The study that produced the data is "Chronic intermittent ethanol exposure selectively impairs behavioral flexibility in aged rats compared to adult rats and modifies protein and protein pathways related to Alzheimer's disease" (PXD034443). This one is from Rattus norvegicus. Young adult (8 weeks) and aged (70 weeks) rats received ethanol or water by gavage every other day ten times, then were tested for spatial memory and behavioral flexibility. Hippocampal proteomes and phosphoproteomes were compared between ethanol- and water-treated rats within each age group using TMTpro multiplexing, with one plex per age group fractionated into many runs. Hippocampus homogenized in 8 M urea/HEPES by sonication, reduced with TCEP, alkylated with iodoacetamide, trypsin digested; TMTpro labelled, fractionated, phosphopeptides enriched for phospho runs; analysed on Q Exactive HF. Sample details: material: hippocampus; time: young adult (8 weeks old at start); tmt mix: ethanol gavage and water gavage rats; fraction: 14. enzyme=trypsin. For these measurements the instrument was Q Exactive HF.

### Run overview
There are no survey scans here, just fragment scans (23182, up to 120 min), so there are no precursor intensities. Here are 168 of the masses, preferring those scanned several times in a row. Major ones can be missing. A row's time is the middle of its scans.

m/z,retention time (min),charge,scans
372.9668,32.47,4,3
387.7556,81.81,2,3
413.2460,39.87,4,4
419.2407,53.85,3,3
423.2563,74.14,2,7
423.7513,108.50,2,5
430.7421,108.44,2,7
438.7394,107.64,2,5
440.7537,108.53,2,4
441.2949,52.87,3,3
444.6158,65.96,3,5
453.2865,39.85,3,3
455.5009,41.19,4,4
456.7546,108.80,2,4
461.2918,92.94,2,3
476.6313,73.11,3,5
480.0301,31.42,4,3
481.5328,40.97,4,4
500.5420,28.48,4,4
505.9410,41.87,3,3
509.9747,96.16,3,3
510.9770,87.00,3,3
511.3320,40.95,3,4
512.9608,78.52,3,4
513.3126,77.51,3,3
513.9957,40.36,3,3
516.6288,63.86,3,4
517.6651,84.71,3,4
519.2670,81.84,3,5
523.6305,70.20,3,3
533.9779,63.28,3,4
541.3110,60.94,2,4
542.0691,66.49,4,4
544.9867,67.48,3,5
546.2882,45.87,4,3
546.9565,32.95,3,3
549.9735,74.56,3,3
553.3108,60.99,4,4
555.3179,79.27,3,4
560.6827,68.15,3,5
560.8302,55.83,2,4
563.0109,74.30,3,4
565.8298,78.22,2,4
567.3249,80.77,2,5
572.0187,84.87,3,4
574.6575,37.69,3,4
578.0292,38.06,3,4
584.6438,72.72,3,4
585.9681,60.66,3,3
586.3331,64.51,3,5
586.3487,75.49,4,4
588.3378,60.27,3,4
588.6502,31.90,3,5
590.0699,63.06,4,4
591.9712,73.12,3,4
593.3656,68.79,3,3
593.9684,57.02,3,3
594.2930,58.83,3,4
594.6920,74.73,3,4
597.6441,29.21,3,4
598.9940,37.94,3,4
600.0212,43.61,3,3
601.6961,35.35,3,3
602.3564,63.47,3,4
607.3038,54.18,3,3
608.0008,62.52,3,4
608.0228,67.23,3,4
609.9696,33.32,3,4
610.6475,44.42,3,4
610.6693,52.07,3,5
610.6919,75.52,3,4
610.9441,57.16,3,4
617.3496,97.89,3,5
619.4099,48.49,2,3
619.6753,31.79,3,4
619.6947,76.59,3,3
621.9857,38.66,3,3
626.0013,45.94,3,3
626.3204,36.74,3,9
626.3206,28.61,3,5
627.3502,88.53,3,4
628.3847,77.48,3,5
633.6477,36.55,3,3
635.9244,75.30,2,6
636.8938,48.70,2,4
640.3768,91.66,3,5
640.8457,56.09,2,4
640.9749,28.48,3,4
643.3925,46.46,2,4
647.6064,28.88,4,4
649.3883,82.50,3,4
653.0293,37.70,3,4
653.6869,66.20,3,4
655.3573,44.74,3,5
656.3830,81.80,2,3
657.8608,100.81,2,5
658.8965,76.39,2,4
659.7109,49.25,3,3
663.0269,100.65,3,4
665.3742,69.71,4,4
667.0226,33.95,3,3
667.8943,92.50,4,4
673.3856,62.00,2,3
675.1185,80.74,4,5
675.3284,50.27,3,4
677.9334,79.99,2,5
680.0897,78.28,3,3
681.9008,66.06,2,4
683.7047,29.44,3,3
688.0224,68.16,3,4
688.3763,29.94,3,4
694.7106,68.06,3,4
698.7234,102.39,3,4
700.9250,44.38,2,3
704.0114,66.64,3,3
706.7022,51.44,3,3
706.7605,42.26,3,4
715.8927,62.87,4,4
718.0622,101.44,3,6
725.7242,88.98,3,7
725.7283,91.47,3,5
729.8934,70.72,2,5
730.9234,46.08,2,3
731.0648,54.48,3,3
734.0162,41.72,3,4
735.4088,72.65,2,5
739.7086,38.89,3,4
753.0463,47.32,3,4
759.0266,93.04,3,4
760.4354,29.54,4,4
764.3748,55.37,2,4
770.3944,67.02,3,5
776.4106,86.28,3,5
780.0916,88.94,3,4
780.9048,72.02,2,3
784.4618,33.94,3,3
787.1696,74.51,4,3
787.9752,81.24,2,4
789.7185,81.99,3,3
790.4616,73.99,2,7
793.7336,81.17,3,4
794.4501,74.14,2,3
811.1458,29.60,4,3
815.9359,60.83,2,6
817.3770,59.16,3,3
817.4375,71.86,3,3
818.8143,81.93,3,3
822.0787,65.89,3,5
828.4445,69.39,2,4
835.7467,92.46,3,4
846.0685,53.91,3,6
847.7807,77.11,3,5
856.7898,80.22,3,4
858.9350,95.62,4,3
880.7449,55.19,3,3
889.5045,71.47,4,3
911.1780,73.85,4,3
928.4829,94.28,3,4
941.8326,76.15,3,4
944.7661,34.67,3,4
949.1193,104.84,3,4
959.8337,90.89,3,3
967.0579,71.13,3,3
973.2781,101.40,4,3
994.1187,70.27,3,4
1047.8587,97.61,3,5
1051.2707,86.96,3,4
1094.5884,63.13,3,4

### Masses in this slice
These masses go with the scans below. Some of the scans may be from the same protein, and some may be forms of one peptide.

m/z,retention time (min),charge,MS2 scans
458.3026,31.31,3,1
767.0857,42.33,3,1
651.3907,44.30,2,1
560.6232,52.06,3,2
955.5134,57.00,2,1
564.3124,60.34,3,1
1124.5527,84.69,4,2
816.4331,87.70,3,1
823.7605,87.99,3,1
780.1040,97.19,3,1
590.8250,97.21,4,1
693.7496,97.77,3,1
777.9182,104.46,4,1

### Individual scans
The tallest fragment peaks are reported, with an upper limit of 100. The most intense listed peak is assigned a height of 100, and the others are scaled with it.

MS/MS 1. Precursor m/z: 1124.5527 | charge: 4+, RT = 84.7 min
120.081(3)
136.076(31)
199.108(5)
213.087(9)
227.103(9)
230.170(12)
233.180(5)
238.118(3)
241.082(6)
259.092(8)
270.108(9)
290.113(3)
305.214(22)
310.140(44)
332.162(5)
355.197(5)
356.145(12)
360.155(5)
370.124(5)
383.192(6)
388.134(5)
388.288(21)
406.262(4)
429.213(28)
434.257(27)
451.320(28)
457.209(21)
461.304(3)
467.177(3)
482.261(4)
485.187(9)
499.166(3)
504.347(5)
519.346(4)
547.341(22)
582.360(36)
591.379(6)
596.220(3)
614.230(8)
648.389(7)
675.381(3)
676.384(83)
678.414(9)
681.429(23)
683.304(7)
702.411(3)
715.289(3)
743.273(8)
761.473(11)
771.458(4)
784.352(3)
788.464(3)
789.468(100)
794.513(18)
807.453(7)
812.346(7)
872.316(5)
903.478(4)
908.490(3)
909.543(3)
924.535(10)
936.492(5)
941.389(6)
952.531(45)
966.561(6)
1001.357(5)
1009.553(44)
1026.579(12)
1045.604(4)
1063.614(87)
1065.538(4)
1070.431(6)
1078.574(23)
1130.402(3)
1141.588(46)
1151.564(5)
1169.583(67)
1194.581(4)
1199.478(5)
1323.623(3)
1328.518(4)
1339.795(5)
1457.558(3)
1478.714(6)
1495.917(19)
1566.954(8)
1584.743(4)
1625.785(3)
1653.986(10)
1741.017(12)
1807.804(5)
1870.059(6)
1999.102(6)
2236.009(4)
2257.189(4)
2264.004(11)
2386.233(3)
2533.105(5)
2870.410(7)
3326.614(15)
Marked peaks: 120.081 -> imm F, 136.076 -> imm Y, 199.108 -> PE-CO internal, 213.087 -> PD internal, 227.103 -> PE internal, 241.082 -> EE-H2O internal, 259.092 -> EE internal, 270.108 -> PGD internal, 305.214 -> cleaved tag, 310.140 -> PPD internal, 356.145 -> PEE internal, 360.155 -> PDF internal, 370.124 -> EEE-H2O internal, 383.192 -> PGDI internal, 388.134 -> EEE internal, 406.262 -> a1, 434.257 -> b1, 451.320 -> y1, 457.209 -> PPDF internal, 482.261 -> PGDIV internal, 485.187 -> PEEE internal, 504.347 -> AK(tmtpro) internal, 519.346 -> a2, 547.341 -> b2, 582.360 -> y2, 591.379 -> SAK(tmtpro) internal, 614.230 -> PEEEE internal, 648.389 -> a3, 676.384 -> b3, 678.414 -> SSAK(tmtpro) internal, 681.429 -> y3, 683.304 -> PPDFPE internal, 702.411 -> K(tmtpro)PGD internal, 715.289 -> PDFPEE internal, 743.273 -> PEEEEE internal, 761.473 -> a4, 771.458 -> b4-H2O, 789.468 -> b4, 794.513 -> y4, 909.543 -> y5, 924.535 -> a5, 952.531 -> b5, 966.561 -> y6, 1009.553 -> b6, 1045.604 -> y7-H2O, 1063.614 -> y7, 1141.588 -> a7, 1151.564 -> b7-H2O, 1169.583 -> b7, 1478.714 -> b10, 1495.917 -> y8, 1566.954 -> y9, 1625.785 -> b11, 1653.986 -> y10, 1741.017 -> y11, 1870.059 -> y12, 1999.102 -> y13, 2257.189 -> y15, 2386.233 -> y16, 2870.410 -> y20, 3326.614 -> y24
Likeliest peptide: (tmtpro)-EIELYGC(cam)PPDFPEEEEEEEESSAK(tmtpro)PGDIVMK(tmtpro)
Posterior probability: 99%
Alternative assignments: -
From: Leucine--tRNA ligase, cytoplasmic (Lars1, Q5PPJ6)

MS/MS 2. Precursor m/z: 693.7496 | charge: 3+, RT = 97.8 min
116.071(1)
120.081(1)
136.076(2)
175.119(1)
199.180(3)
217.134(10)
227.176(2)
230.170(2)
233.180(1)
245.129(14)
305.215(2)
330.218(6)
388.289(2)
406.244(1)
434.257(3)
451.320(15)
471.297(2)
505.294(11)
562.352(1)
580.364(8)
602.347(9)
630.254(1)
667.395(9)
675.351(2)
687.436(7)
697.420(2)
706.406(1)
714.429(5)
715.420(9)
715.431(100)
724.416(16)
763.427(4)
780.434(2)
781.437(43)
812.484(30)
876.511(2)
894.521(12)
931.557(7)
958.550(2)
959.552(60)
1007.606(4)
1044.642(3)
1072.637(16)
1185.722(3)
Marked peaks: 120.081 -> imm F, 199.180 -> IL-CO internal, 217.134 -> PF-CO internal, 227.176 -> IL internal, 245.129 -> PF internal, 305.215 -> cleaved tag, 434.257 -> b1, 451.320 -> y1, 471.297 -> LPFI internal, 505.294 -> b2, 562.352 -> y2-H2O, 580.364 -> y2, 602.347 -> b3, 667.395 -> y3, 687.436 -> a4, 697.420 -> b4-H2O, 706.406 -> y4-H2O, 715.431 -> b4, 724.416 -> y4, 763.427 -> y5-H2O, 781.437 -> y5, 812.484 -> b5, 876.511 -> y6-H2O, 894.521 -> y6, 931.557 -> a6, 959.552 -> b6, 1007.606 -> y7, 1044.642 -> a7, 1072.637 -> b7, 1185.722 -> b8
Likeliest peptide: (tmtpro)-EAPLPFILLGGSEK(tmtpro)
Posterior probability: 99%
Alternative assignments: -
From: Rap guanine nucleotide exchange factor 2 (Rapgef2, F1M386)

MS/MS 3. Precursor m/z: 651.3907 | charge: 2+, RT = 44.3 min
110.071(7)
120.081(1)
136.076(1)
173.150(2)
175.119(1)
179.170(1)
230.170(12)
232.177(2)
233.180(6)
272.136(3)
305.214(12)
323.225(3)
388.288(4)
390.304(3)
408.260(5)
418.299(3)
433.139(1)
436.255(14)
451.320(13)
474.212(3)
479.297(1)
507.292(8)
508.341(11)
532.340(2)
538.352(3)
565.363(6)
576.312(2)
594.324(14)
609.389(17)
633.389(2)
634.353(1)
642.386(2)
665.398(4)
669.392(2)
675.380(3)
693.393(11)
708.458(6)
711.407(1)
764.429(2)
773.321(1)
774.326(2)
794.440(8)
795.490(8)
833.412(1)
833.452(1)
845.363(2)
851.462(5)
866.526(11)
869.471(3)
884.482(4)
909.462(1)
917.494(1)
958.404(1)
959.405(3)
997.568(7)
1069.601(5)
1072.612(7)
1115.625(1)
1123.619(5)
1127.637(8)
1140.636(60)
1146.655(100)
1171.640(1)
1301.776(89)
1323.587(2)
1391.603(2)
Marked peaks: 305.214 -> cleaved tag, 408.260 -> a1, 436.255 -> b1, 451.320 -> y1, 479.297 -> a2, 507.292 -> b2, 508.341 -> y2, 576.312 -> b3-H2O, 594.324 -> b3, 609.389 -> y3, 642.386 -> precursor-H2O(2+), 665.398 -> a4, 675.380 -> b4-H2O, 693.393 -> b4, 708.458 -> y4, 794.440 -> b5, 795.490 -> y5, 833.452 -> b6-H2O, 851.462 -> b6, 866.526 -> y6, 1301.776 -> precursor
Likeliest peptide: (tmtpro)-MASVTGK(tmtpro)
Posterior probability: 99%
Alternative assignments: -
From: Glycerol-3-phosphate dehydrogenase, mitochondrial (Gpd2, P35571)

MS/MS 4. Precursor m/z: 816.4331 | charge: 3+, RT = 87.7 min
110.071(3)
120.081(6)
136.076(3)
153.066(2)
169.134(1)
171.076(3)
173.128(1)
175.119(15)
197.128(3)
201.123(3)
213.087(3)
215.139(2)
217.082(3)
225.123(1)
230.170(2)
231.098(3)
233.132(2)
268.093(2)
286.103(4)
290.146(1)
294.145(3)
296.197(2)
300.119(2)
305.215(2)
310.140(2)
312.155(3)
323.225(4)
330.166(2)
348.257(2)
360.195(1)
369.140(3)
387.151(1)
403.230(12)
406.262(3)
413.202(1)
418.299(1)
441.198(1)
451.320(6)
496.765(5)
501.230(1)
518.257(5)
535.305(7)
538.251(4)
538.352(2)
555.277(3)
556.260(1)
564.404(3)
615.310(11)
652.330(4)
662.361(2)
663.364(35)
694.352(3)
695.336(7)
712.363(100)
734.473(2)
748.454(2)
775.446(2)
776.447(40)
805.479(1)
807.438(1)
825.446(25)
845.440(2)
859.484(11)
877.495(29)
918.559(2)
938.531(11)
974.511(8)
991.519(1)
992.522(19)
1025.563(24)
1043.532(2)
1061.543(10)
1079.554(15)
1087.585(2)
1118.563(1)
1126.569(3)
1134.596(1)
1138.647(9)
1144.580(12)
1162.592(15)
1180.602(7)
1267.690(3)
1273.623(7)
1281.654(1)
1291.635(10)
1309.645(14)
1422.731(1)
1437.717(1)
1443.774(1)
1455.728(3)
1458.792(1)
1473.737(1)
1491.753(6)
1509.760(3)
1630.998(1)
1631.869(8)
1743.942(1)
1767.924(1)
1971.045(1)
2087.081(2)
Marked peaks: 173.128 -> IS-CO internal, 175.119 -> y1, 197.128 -> LT-H2O internal, 201.123 -> IS internal, 213.087 -> PD internal, 215.139 -> LT internal, 217.082 -> TD internal, 231.098 -> TE internal, 290.146 -> y2, 305.215 -> cleaved tag, 310.140 -> PPD internal, 312.155 -> LTD-H2O internal, 330.166 -> LTD internal, 403.230 -> y3, 406.262 -> b1, 441.198 -> PDID internal, 501.230 -> y4-NH3, 518.257 -> y4, 535.305 -> b2, 538.251 -> PPDID internal, 615.310 -> y5, 663.364 -> b3, 694.352 -> y6-H2O, 695.336 -> y6-NH3, 712.363 -> y6, 748.454 -> a4, 776.447 -> b4, 807.438 -> y7-H2O, 825.446 -> y7, 859.484 -> b5-H2O, 877.495 -> b5, 938.531 -> y8, 974.511 -> b6-H2O, 992.522 -> b6, 1025.563 -> y9, 1061.543 -> b7-H2O, 1079.554 -> b7, 1138.647 -> y10, 1162.592 -> b8-H2O, 1180.602 -> b8, 1267.690 -> y11, 1281.654 -> a9, 1291.635 -> b9-H2O, 1309.645 -> b9, 1422.731 -> b10, 1491.753 -> b11-H2O, 1509.760 -> b11
Likeliest peptide: (tmtpro)-TEQLTDSTEISLLPPDIDR
Posterior probability: 99%
Alternative assignments: -
From: Glycerol-3-phosphate dehydrogenase, mitochondrial (Gpd2, P35571)

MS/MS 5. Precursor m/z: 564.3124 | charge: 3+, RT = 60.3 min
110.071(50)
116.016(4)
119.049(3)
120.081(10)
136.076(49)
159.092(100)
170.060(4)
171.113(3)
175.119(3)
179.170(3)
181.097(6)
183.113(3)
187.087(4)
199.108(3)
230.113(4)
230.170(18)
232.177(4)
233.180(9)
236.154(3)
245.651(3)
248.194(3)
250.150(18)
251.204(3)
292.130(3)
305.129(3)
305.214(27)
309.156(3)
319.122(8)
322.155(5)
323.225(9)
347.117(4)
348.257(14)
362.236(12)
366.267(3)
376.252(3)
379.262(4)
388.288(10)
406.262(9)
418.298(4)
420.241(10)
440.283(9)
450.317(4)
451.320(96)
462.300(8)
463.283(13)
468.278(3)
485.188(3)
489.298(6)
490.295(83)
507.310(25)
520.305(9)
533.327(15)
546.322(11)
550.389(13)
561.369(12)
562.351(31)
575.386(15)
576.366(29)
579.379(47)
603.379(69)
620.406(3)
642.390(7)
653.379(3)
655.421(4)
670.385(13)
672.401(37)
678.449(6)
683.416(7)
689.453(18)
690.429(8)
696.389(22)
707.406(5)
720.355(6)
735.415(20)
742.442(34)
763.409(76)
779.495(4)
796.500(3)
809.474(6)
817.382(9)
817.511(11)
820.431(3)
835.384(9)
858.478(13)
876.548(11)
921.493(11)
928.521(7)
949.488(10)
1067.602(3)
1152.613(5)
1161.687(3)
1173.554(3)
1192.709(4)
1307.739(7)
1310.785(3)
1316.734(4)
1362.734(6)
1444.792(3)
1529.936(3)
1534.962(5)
Marked peaks: 136.076 -> imm Y, 159.092 -> imm W, 292.130 -> YQ internal, 305.214 -> cleaved tag, 319.122 -> C(cam)W-CO internal, 347.117 -> C(cam)W internal, 362.236 -> b1, 451.320 -> y1, 462.300 -> a2, 490.295 -> b2, 561.369 -> y2-H2O, 562.351 -> y2-NH3, 575.386 -> a3, 579.379 -> y2, 603.379 -> b3, 735.415 -> a4, 742.442 -> y3, 763.409 -> b4, 921.493 -> a5, 928.521 -> y4, 949.488 -> b5
Likeliest peptide: (tmtpro)-GQIC(cam)WYQK(tmtpro)
Posterior probability: 99%
Alternative assignments: -
From: Farnesyl pyrophosphate synthase (Fdps, P05369)

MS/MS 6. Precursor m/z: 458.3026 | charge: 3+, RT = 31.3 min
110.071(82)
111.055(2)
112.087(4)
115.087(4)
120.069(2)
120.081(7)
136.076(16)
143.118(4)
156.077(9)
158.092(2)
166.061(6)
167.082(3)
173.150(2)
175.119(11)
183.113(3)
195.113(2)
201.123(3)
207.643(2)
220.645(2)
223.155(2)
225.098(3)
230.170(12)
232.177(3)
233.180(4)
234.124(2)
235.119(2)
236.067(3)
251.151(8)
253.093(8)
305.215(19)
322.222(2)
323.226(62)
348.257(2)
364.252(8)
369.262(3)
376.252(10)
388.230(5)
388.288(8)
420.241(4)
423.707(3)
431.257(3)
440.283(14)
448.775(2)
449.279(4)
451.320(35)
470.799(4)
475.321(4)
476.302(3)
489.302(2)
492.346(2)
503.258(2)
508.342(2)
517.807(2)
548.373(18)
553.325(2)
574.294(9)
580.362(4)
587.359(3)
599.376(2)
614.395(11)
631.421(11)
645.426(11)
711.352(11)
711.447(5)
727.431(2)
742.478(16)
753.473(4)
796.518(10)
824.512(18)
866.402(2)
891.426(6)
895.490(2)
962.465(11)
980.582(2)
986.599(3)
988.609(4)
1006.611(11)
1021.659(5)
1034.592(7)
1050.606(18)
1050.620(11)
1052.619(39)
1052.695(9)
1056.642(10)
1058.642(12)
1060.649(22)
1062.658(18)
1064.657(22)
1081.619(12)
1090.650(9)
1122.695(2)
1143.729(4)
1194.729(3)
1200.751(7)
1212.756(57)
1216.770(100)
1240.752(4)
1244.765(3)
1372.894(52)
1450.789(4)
Marked peaks: 112.087 -> imm R-NH3, 305.215 -> cleaved tag, 348.257 -> a1, 376.252 -> b1, 451.320 -> y1, 475.321 -> b2, 548.373 -> y2, 614.395 -> b3-NH3, 631.421 -> b3, 645.426 -> y3, 711.447 -> b4-NH3, 742.478 -> y4, 1372.894 -> precursor
Likeliest peptide: (tmtpro)-AVRPPPK(tmtpro)
Posterior probability: 90%
Alternative assignments: -
From: Nucleolar and coiled-body phosphoprotein 1 (Nolc1, P41777)

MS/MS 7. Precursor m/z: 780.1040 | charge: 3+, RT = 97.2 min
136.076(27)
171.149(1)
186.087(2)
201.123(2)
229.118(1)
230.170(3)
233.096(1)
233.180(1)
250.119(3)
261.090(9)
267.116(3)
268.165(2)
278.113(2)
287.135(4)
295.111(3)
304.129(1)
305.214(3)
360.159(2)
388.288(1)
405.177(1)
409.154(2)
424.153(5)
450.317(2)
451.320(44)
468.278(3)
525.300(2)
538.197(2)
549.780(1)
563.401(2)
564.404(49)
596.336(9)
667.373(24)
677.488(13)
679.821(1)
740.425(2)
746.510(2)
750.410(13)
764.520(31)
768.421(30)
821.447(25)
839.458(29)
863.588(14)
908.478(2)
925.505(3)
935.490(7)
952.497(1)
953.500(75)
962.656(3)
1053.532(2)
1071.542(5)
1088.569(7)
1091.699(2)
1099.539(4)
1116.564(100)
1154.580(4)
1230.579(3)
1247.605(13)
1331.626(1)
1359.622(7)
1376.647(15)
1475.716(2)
Marked peaks: 136.076 -> imm Y, 186.087 -> AN internal, 201.123 -> SL internal, 229.118 -> EV internal, 233.096 -> ME-CO internal, 250.119 -> NY-CO internal, 261.090 -> ME internal, 267.116 -> YM-CO internal, 278.113 -> NY internal, 287.135 -> TAN internal, 295.111 -> YM internal, 305.214 -> cleaved tag, 360.159 -> MEV internal, 409.154 -> NYM internal, 424.153 -> YME internal, 451.320 -> y1, 468.278 -> b1, 525.300 -> b2, 538.197 -> NYME internal, 564.404 -> y2, 596.336 -> b3, 667.373 -> b4, 677.488 -> y3, 740.425 -> a5, 746.510 -> y4-H2O, 750.410 -> b5-H2O, 764.520 -> y4, 768.421 -> b5, 821.447 -> b6-H2O, 839.458 -> b6, 863.588 -> y5, 925.505 -> a7, 935.490 -> b7-H2O, 953.500 -> b7, 962.656 -> y6, 1088.569 -> a8, 1091.699 -> y7, 1099.539 -> b8-NH3, 1116.564 -> b8, 1230.579 -> b9-NH3, 1247.605 -> b9, 1359.622 -> b10-NH3, 1376.647 -> b10, 1475.716 -> b11
Likeliest peptide: (tmtpro)-YGAATANYMEVVSLLK(tmtpro)
Posterior probability: 99%
Alternative assignments: -
From: Glycerol-3-phosphate dehydrogenase, mitochondrial (Gpd2, P35571)

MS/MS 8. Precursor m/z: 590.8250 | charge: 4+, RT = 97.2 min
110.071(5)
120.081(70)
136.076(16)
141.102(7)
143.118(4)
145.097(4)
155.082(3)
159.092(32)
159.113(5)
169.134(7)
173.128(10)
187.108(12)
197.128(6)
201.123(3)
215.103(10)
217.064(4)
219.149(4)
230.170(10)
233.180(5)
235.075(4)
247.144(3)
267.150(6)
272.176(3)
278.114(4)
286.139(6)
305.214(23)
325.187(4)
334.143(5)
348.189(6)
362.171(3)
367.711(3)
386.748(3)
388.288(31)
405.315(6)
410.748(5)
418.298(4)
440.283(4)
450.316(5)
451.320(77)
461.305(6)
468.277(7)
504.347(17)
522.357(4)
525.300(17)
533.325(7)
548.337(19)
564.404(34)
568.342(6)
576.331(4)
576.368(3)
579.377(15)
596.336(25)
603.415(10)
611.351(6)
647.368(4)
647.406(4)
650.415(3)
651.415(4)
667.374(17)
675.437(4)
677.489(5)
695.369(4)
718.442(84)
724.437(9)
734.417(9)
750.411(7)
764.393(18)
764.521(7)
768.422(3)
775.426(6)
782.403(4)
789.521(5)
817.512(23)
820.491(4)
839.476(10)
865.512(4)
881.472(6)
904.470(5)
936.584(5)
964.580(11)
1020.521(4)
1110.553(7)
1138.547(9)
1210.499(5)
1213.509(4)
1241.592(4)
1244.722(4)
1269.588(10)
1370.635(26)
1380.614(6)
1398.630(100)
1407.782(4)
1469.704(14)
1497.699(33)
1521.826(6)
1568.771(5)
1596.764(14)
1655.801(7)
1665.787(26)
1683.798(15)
Relative to scan 7, this peptide measures about 21.98 Da heavier. Recurring here: that scan's b2, b3, b4, b5, y1, y2, y3 and y4. Shifted by that mass: that scan's b10 to 1398.630, b11 to 1497.699.
Marked peaks: 136.076 -> imm Y, 305.214 -> cleaved tag, 440.283 -> a1, 451.320 -> y1, 468.277 -> b1, 525.300 -> b2, 548.337 -> y7-H2O(2+), 564.404 -> y2, 568.342 -> a3, 596.336 -> b3, 667.374 -> b4, 677.489 -> y3, 750.411 -> b5-H2O, 764.521 -> y4, 768.422 -> b5, 1244.722 -> y8, 1370.635 -> a10, 1380.614 -> b10-H2O, 1398.630 -> b10, 1407.782 -> y9, 1469.704 -> a11, 1497.699 -> b11, 1521.826 -> y10, 1568.771 -> a12, 1596.764 -> b12, 1655.801 -> a13, 1665.787 -> b13-H2O, 1683.798 -> b13
Likeliest peptide: (tmtpro)-YGAATANYMEVVSLLK(tmtpro) and a sodium ion in place of a proton (+21.982 Da), position not fixed by the fragments
Posterior probability: 90%
Alternative assignments: -
From: Glycerol-3-phosphate dehydrogenase, mitochondrial (Gpd2, P35571)

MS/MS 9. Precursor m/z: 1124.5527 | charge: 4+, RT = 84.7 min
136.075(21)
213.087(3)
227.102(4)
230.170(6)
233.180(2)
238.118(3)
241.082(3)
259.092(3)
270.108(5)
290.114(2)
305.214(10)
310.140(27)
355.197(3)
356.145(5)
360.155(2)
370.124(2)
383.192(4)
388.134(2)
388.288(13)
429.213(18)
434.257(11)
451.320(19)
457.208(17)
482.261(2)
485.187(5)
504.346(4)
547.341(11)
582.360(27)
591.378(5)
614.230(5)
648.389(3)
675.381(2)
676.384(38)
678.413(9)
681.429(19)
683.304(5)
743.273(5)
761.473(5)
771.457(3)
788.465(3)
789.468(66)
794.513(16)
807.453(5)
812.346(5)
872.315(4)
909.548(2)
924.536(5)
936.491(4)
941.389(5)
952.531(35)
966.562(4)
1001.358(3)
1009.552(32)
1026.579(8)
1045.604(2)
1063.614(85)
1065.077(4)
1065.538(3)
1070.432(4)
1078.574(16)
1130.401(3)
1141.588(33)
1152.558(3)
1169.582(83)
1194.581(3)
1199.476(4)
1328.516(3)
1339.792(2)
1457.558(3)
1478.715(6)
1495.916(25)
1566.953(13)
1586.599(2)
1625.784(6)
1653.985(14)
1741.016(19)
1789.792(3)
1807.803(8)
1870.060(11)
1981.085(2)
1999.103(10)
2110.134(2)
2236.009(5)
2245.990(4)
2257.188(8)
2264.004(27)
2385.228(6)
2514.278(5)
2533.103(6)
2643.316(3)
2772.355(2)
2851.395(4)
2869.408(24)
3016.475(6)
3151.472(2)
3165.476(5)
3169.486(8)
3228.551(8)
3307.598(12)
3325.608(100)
Same precursor as scan 1 and at about the same time. Recurring here: that scan's y7, y8, y9, y10, y11, y12, y13 and y15.
Marked peaks: 136.075 -> imm Y, 213.087 -> PD internal, 227.102 -> PE internal, 241.082 -> EE-H2O internal, 259.092 -> EE internal, 270.108 -> PGD internal, 305.214 -> cleaved tag, 310.140 -> PPD internal, 356.145 -> PEE internal, 360.155 -> PDF internal, 370.124 -> EEE-H2O internal, 383.192 -> PGDI internal, 388.134 -> EEE internal, 434.257 -> b1, 451.320 -> y1, 457.208 -> PPDF internal, 482.261 -> PGDIV internal, 485.187 -> PEEE internal, 504.346 -> AK(tmtpro) internal, 547.341 -> b2, 582.360 -> y2, 591.378 -> SAK(tmtpro) internal, 614.230 -> PEEEE internal, 648.389 -> a3, 676.384 -> b3, 678.413 -> SSAK(tmtpro) internal, 681.429 -> y3, 683.304 -> PPDFPE internal, 743.273 -> PEEEEE internal, 761.473 -> a4, 771.457 -> b4-H2O, 789.468 -> b4, 794.513 -> y4, 909.548 -> y5, 924.536 -> a5, 952.531 -> b5, 966.562 -> y6, 1009.552 -> b6, 1045.604 -> y7-H2O, 1063.614 -> y7, 1141.588 -> a7, 1169.582 -> b7, 1478.715 -> b10, 1495.916 -> y8, 1566.953 -> y9, 1625.784 -> b11, 1653.985 -> y10, 1741.016 -> y11, 1870.060 -> y12, 1981.085 -> y13-H2O, 1999.103 -> y13, 2110.134 -> y14-H2O, 2257.188 -> y15
Likeliest peptide: (tmtpro)-EIELYGC(cam)PPDFPEEEEEEEESSAK(tmtpro)PGDIVMK(tmtpro)
Posterior probability: 99%
Alternative assignments: -
From: Leucine--tRNA ligase, cytoplasmic (Lars1, Q5PPJ6)

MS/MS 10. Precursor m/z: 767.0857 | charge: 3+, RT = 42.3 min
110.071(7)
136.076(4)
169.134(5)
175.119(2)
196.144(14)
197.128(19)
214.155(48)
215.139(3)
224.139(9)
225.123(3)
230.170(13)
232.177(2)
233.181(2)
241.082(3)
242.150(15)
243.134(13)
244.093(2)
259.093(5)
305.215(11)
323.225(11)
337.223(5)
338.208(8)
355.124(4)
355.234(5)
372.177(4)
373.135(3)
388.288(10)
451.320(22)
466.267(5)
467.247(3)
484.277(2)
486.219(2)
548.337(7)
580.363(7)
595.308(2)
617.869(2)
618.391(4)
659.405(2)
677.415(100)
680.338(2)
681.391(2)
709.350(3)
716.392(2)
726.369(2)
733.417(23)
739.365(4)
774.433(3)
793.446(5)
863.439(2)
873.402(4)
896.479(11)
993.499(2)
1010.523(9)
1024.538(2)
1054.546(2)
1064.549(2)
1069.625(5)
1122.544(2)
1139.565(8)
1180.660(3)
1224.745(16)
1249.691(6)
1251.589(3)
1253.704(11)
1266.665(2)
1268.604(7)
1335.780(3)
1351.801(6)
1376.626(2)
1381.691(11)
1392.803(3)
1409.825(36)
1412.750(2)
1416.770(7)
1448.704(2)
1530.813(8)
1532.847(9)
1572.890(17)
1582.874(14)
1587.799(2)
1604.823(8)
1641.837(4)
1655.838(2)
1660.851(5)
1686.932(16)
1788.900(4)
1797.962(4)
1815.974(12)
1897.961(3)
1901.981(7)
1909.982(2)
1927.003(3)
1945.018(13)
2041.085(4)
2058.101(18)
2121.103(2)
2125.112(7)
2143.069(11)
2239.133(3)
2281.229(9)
Marked peaks: 136.076 -> imm Y, 214.155 -> a2, 215.139 -> LE-CO internal, 224.139 -> b2-H2O, 225.123 -> b2-NH3, 241.082 -> EE-H2O internal, 242.150 -> b2, 243.134 -> LE internal, 244.093 -> EN internal, 259.093 -> EE internal, 305.215 -> cleaved tag, 337.223 -> b3-H2O, 338.208 -> b3-NH3, 355.124 -> EEN-H2O internal, 355.234 -> b3, 372.177 -> LEE internal, 373.135 -> EEN internal, 451.320 -> y1, 466.267 -> b4-H2O, 467.247 -> b4-NH3, 484.277 -> b4, 486.219 -> LEEN internal, 548.337 -> K(tmtpro)D internal, 580.363 -> y2, 595.308 -> b5-H2O, 618.391 -> GQK(tmtpro) internal, 659.405 -> y3-H2O, 677.415 -> y3, 709.350 -> b6-H2O, 733.417 -> GQK(tmtpro)D internal, 774.433 -> y4-H2O, 873.402 -> b7-NH3, 1224.745 -> y5, 1335.780 -> y6-NH3, 1392.803 -> y7-NH3, 1409.825 -> y7, 1572.890 -> y8, 1604.823 -> b11-H2O, 1686.932 -> y9, 1797.962 -> y10-H2O, 1815.974 -> y10, 1927.003 -> y11-H2O, 1945.018 -> y11, 2041.085 -> y12-NH3, 2058.101 -> y12
Likeliest peptide: QILEENYGQK(tmtpro)DPEK(tmtpro)
Posterior probability: 99%
Alternative assignments: -
From: Farnesyl pyrophosphate synthase (Fdps, P05369)

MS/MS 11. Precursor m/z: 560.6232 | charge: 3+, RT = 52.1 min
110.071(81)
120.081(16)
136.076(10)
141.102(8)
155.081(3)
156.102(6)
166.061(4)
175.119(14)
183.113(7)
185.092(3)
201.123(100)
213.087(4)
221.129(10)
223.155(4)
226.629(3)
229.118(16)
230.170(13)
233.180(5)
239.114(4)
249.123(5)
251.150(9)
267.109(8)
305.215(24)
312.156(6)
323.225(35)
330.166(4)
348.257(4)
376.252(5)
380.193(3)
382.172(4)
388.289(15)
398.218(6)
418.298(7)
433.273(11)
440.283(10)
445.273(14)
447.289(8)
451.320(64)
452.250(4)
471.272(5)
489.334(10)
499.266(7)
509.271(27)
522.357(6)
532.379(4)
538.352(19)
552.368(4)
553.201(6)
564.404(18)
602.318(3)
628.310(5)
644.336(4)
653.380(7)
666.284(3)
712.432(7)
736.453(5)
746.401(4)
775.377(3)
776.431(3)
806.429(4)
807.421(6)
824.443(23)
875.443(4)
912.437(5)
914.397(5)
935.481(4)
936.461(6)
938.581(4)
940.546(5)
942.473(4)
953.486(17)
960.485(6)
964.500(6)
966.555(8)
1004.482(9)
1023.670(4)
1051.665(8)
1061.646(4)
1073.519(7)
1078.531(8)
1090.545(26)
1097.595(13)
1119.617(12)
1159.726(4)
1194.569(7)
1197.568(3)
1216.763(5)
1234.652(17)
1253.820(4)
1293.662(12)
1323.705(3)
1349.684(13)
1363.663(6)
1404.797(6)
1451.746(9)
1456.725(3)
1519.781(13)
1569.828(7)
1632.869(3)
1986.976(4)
Marked peaks: 110.071 -> imm H, 120.081 -> imm F, 201.123 -> a2, 221.129 -> TF-CO internal, 223.155 -> LH-CO internal, 229.118 -> b2, 239.114 -> HE-CO internal, 249.123 -> TF internal, 251.150 -> LH internal, 267.109 -> HE internal, 305.215 -> cleaved tag, 312.156 -> b3-H2O, 330.166 -> b3, 380.193 -> LHE internal, 398.218 -> FLH internal, 451.320 -> y1, 499.266 -> TFLH internal, 538.352 -> y2, 602.318 -> y8(2+), 653.380 -> y3, 806.429 -> y5-H2O, 807.421 -> y5-NH3, 824.443 -> y5, 935.481 -> y6-H2O, 936.461 -> y6-NH3, 953.486 -> y6, 1073.519 -> y7-NH3, 1090.545 -> y7, 1451.746 -> y10
Likeliest peptide: DLTFLHEGNDSK(tmtpro)
Posterior probability: 99%
Alternative assignments: -
From: Rap guanine nucleotide exchange factor 2 (Rapgef2, F1M386)

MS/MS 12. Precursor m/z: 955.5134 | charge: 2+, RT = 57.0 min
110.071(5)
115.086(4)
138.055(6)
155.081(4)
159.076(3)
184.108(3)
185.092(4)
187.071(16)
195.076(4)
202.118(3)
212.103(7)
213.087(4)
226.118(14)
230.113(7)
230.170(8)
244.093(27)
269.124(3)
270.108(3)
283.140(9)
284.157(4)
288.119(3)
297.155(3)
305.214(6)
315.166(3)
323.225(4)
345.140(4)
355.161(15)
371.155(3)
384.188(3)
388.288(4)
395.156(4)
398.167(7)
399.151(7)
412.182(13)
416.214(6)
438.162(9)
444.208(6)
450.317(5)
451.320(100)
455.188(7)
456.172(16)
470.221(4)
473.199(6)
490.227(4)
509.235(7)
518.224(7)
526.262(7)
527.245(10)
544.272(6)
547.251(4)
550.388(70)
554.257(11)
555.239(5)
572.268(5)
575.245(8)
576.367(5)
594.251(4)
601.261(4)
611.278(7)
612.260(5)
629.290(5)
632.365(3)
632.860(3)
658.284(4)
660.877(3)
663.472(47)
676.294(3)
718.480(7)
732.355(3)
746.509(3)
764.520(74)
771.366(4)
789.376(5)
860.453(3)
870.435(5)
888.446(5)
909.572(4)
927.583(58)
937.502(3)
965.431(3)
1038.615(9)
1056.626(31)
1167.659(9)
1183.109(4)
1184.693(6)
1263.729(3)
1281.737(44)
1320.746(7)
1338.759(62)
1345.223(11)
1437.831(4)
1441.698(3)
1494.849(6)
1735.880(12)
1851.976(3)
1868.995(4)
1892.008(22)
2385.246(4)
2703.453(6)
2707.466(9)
Marked peaks: 155.081 -> GP internal, 159.076 -> TG internal, 187.071 -> GE internal, 202.118 -> a2, 212.103 -> b2-H2O, 213.087 -> b2-NH3, 226.118 -> PQ internal, 230.113 -> b2, 244.093 -> GEG internal, 269.124 -> b3-H2O, 270.108 -> b3-NH3, 283.140 -> GPQ internal, 288.119 -> TGE internal, 305.214 -> cleaved tag, 345.140 -> TGEG internal, 355.161 -> PQE internal, 398.167 -> b4-H2O, 399.151 -> b4-NH3, 412.182 -> GPQE internal, 451.320 -> y1, 455.188 -> b5-H2O, 456.172 -> b5-NH3, 473.199 -> b5, 518.224 -> PQEY internal, 544.272 -> a6, 550.388 -> y2, 554.257 -> b6-H2O, 555.239 -> b6-NH3, 572.268 -> b6, 611.278 -> b7-H2O, 612.260 -> b7-NH3, 629.290 -> b7, 632.365 -> y8-H2O(2+), 632.860 -> y8-NH3(2+), 660.877 -> y9-H2O(2+), 663.472 -> y3, 732.355 -> PQEYTL internal, 746.509 -> y4-H2O, 764.520 -> y4, 909.572 -> y5-H2O, 927.583 -> y5, 965.431 -> b10-H2O, 1038.615 -> y6-H2O, 1056.626 -> y6, 1167.659 -> y7-NH3, 1184.693 -> y7, 1263.729 -> y8-H2O, 1281.737 -> y8, 1320.746 -> y9-H2O, 1338.759 -> y9, 1437.831 -> y10, 1441.698 -> b14-H2O, 1494.849 -> y11
Likeliest peptide: QTGEGVGPQEYTLVK(tmtpro)
Posterior probability: 99%
Alternative assignments: -
From: Leucine--tRNA ligase, cytoplasmic (Lars1, Q5PPJ6)

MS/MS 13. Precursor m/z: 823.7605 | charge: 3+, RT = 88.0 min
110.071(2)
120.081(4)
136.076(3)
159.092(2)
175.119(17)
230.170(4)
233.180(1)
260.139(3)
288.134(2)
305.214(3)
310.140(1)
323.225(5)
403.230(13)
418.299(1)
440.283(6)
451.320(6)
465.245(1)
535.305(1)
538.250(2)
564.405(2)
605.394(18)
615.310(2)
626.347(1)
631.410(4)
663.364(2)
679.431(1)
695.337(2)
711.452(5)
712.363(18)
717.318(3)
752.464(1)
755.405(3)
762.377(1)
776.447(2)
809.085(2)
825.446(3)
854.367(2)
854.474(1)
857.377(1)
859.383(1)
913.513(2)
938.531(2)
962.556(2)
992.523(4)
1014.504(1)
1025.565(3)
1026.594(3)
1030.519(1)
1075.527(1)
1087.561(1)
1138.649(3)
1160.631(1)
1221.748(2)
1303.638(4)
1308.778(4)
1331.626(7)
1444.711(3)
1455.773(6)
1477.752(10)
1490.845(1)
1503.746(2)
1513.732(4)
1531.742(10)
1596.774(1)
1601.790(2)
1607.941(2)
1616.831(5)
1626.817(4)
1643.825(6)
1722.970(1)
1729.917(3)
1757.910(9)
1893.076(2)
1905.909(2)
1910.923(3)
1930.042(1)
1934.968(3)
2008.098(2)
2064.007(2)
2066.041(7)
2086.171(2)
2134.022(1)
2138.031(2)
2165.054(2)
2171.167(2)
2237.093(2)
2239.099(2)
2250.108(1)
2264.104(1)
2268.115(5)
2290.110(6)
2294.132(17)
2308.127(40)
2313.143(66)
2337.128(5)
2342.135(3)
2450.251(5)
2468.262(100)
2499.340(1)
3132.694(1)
Against scan 4, the neutral mass is about 21.98 Da heavier. Recurring here: that scan's y1, y3, y5, y6, y7, y8, y9 and y10. Moved by the same mass: scan 4's b9 to 1331.626, b10 to 1444.711, b11 to 1531.742.
Marked peaks: 175.119 -> y1, 305.214 -> cleaved tag, 310.140 -> PPD internal, 403.230 -> y3, 535.305 -> b2, 538.250 -> PPDID internal, 615.310 -> y5, 663.364 -> b3, 695.337 -> y6-NH3, 712.363 -> y6, 776.447 -> b4, 825.446 -> y7, 938.531 -> y8, 992.523 -> b6, 1025.565 -> y9, 1138.649 -> y10, 1303.638 -> a9, 1331.626 -> b9, 1444.711 -> b10, 1477.752 -> y13, 1503.746 -> a11, 1513.732 -> b11-H2O, 1531.742 -> b11, 1626.817 -> b12-H2O, 1729.917 -> a13, 1757.910 -> b13, 1934.968 -> y17, 2064.007 -> y18
Likeliest peptide: (tmtpro)-TEQLTDSTEISLLPPDIDR + a sodium ion in place of a proton (+21.982 Da) (site open)
Posterior probability: 90%
Alternative assignments: -
From: Glycerol-3-phosphate dehydrogenase, mitochondrial (Gpd2, P35571)

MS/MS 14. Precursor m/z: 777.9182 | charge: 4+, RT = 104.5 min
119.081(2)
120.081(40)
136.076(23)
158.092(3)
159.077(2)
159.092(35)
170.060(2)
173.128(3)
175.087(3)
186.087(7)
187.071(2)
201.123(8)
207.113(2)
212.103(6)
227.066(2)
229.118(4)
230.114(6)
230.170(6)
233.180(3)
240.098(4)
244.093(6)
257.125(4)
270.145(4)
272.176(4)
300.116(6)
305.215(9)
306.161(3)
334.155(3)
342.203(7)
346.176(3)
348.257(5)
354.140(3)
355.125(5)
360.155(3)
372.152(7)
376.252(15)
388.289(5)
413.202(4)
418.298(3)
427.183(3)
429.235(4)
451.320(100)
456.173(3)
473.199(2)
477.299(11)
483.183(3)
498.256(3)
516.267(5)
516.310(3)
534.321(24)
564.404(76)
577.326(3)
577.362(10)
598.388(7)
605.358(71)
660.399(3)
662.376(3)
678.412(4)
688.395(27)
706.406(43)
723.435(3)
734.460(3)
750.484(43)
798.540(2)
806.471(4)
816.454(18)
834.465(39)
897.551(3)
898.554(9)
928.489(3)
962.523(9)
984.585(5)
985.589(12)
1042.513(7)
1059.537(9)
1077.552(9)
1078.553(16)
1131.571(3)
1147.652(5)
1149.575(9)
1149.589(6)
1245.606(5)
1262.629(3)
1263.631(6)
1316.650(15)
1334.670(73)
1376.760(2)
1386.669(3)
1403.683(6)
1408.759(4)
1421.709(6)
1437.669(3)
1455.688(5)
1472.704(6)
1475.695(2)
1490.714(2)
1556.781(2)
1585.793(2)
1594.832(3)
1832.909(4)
Marked peaks: 120.081 -> imm F, 136.076 -> imm Y, 158.092 -> AN-CO internal, 159.077 -> TG internal, 159.092 -> imm W, 173.128 -> SL-CO internal, 186.087 -> AN internal, 187.071 -> DA internal, 201.123 -> SL internal, 212.103 -> TQ-H2O internal, 229.118 -> LD internal, 230.114 -> TQ internal, 244.093 -> QD internal, 257.125 -> QQ internal, 305.215 -> cleaved tag, 306.161 -> FW-CO internal, 334.155 -> FW internal, 342.203 -> LLD internal, 348.257 -> a1, 372.152 -> QQD internal, 376.252 -> b1, 429.235 -> SLLD internal, 451.320 -> y1, 473.199 -> TQQD internal, 477.299 -> b2, 516.310 -> b3-H2O, 534.321 -> b3, 564.404 -> y2, 577.362 -> a4, 605.358 -> b4, 678.412 -> a5, 706.406 -> b5, 750.484 -> y3, 806.471 -> a6, 816.454 -> b6-H2O, 834.465 -> b6, 897.551 -> y4, 962.523 -> b7, 984.585 -> y5, 1059.537 -> b8-H2O, 1077.552 -> b8, 1131.571 -> b9-NH3, 1147.652 -> y6, 1245.606 -> b10-NH3, 1262.629 -> b10, 1316.650 -> b11-NH3, 1403.683 -> b12-NH3, 1490.714 -> b13-NH3
Likeliest peptide: (tmtpro)-ATGATQQDANASSLLDIYSFWLK(tmtpro)
Posterior probability: 98%
Alternative assignments: -
From: Nucleolar and coiled-body phosphoprotein 1 (Nolc1, P41777)

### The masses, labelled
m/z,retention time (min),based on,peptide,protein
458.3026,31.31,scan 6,(tmtpro)-AVRPPPK(tmtpro),Nolc1
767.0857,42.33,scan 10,QILEENYGQK(tmtpro)DPEK(tmtpro),Fdps
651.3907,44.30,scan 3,(tmtpro)-MASVTGK(tmtpro),Gpd2
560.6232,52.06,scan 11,DLTFLHEGNDSK(tmtpro),Rapgef2
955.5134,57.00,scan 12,QTGEGVGPQEYTLVK(tmtpro),Lars1
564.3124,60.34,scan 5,(tmtpro)-GQIC(cam)WYQK(tmtpro),Fdps
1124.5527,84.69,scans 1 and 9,(tmtpro)-EIELYGC(cam)PPDFPEEEEEEEESSAK(tmtpro)PGDIVMK(tmtpro),Lars1
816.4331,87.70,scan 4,(tmtpro)-TEQLTDSTEISLLPPDIDR,Gpd2
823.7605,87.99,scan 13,(tmtpro)-TEQLTDSTEISLLPPDIDR with a sodium ion in place of a proton (+21.982 Da) (unlocalised),Gpd2
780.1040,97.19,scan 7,(tmtpro)-YGAATANYMEVVSLLK(tmtpro),Gpd2
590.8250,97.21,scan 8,"(tmtpro)-YGAATANYMEVVSLLK(tmtpro) and a sodium ion in place of a proton (+21.982 Da), position not fixed by the fragments",Gpd2
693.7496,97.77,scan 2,(tmtpro)-EAPLPFILLGGSEK(tmtpro),Rapgef2
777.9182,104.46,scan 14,(tmtpro)-ATGATQQDANASSLLDIYSFWLK(tmtpro),Nolc1

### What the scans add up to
- Scans 1, 9 and 12: 2 peptides of Leucine--tRNA ligase, cytoplasmic (Lars1, Q5PPJ6). These scans cover residues 109-139 and 256-270 of its 1178 residues.
- Scans 2 and 11: 2 peptides of Rap guanine nucleotide exchange factor 2 (Rapgef2, F1M386). These scans cover residues 394-407 and 876-887 of its 1496 residues.
- Scans 3, 4, 7, 8 and 13: 3 peptides of Glycerol-3-phosphate dehydrogenase, mitochondrial (Gpd2, P35571). These scans cover residues 239-254, 511-517 and 609-627 of its 727 residues.
- Scans 5 and 10: 2 peptides of Farnesyl pyrophosphate synthase (Fdps, P05369). These scans cover residues 114-121 and 284-297 of its 353 residues.
- Scans 6 and 14: 2 peptides of Nucleolar and coiled-body phosphoprotein 1 (Nolc1, P41777). These scans cover residues 37-59 and 159-165 of its 704 residues.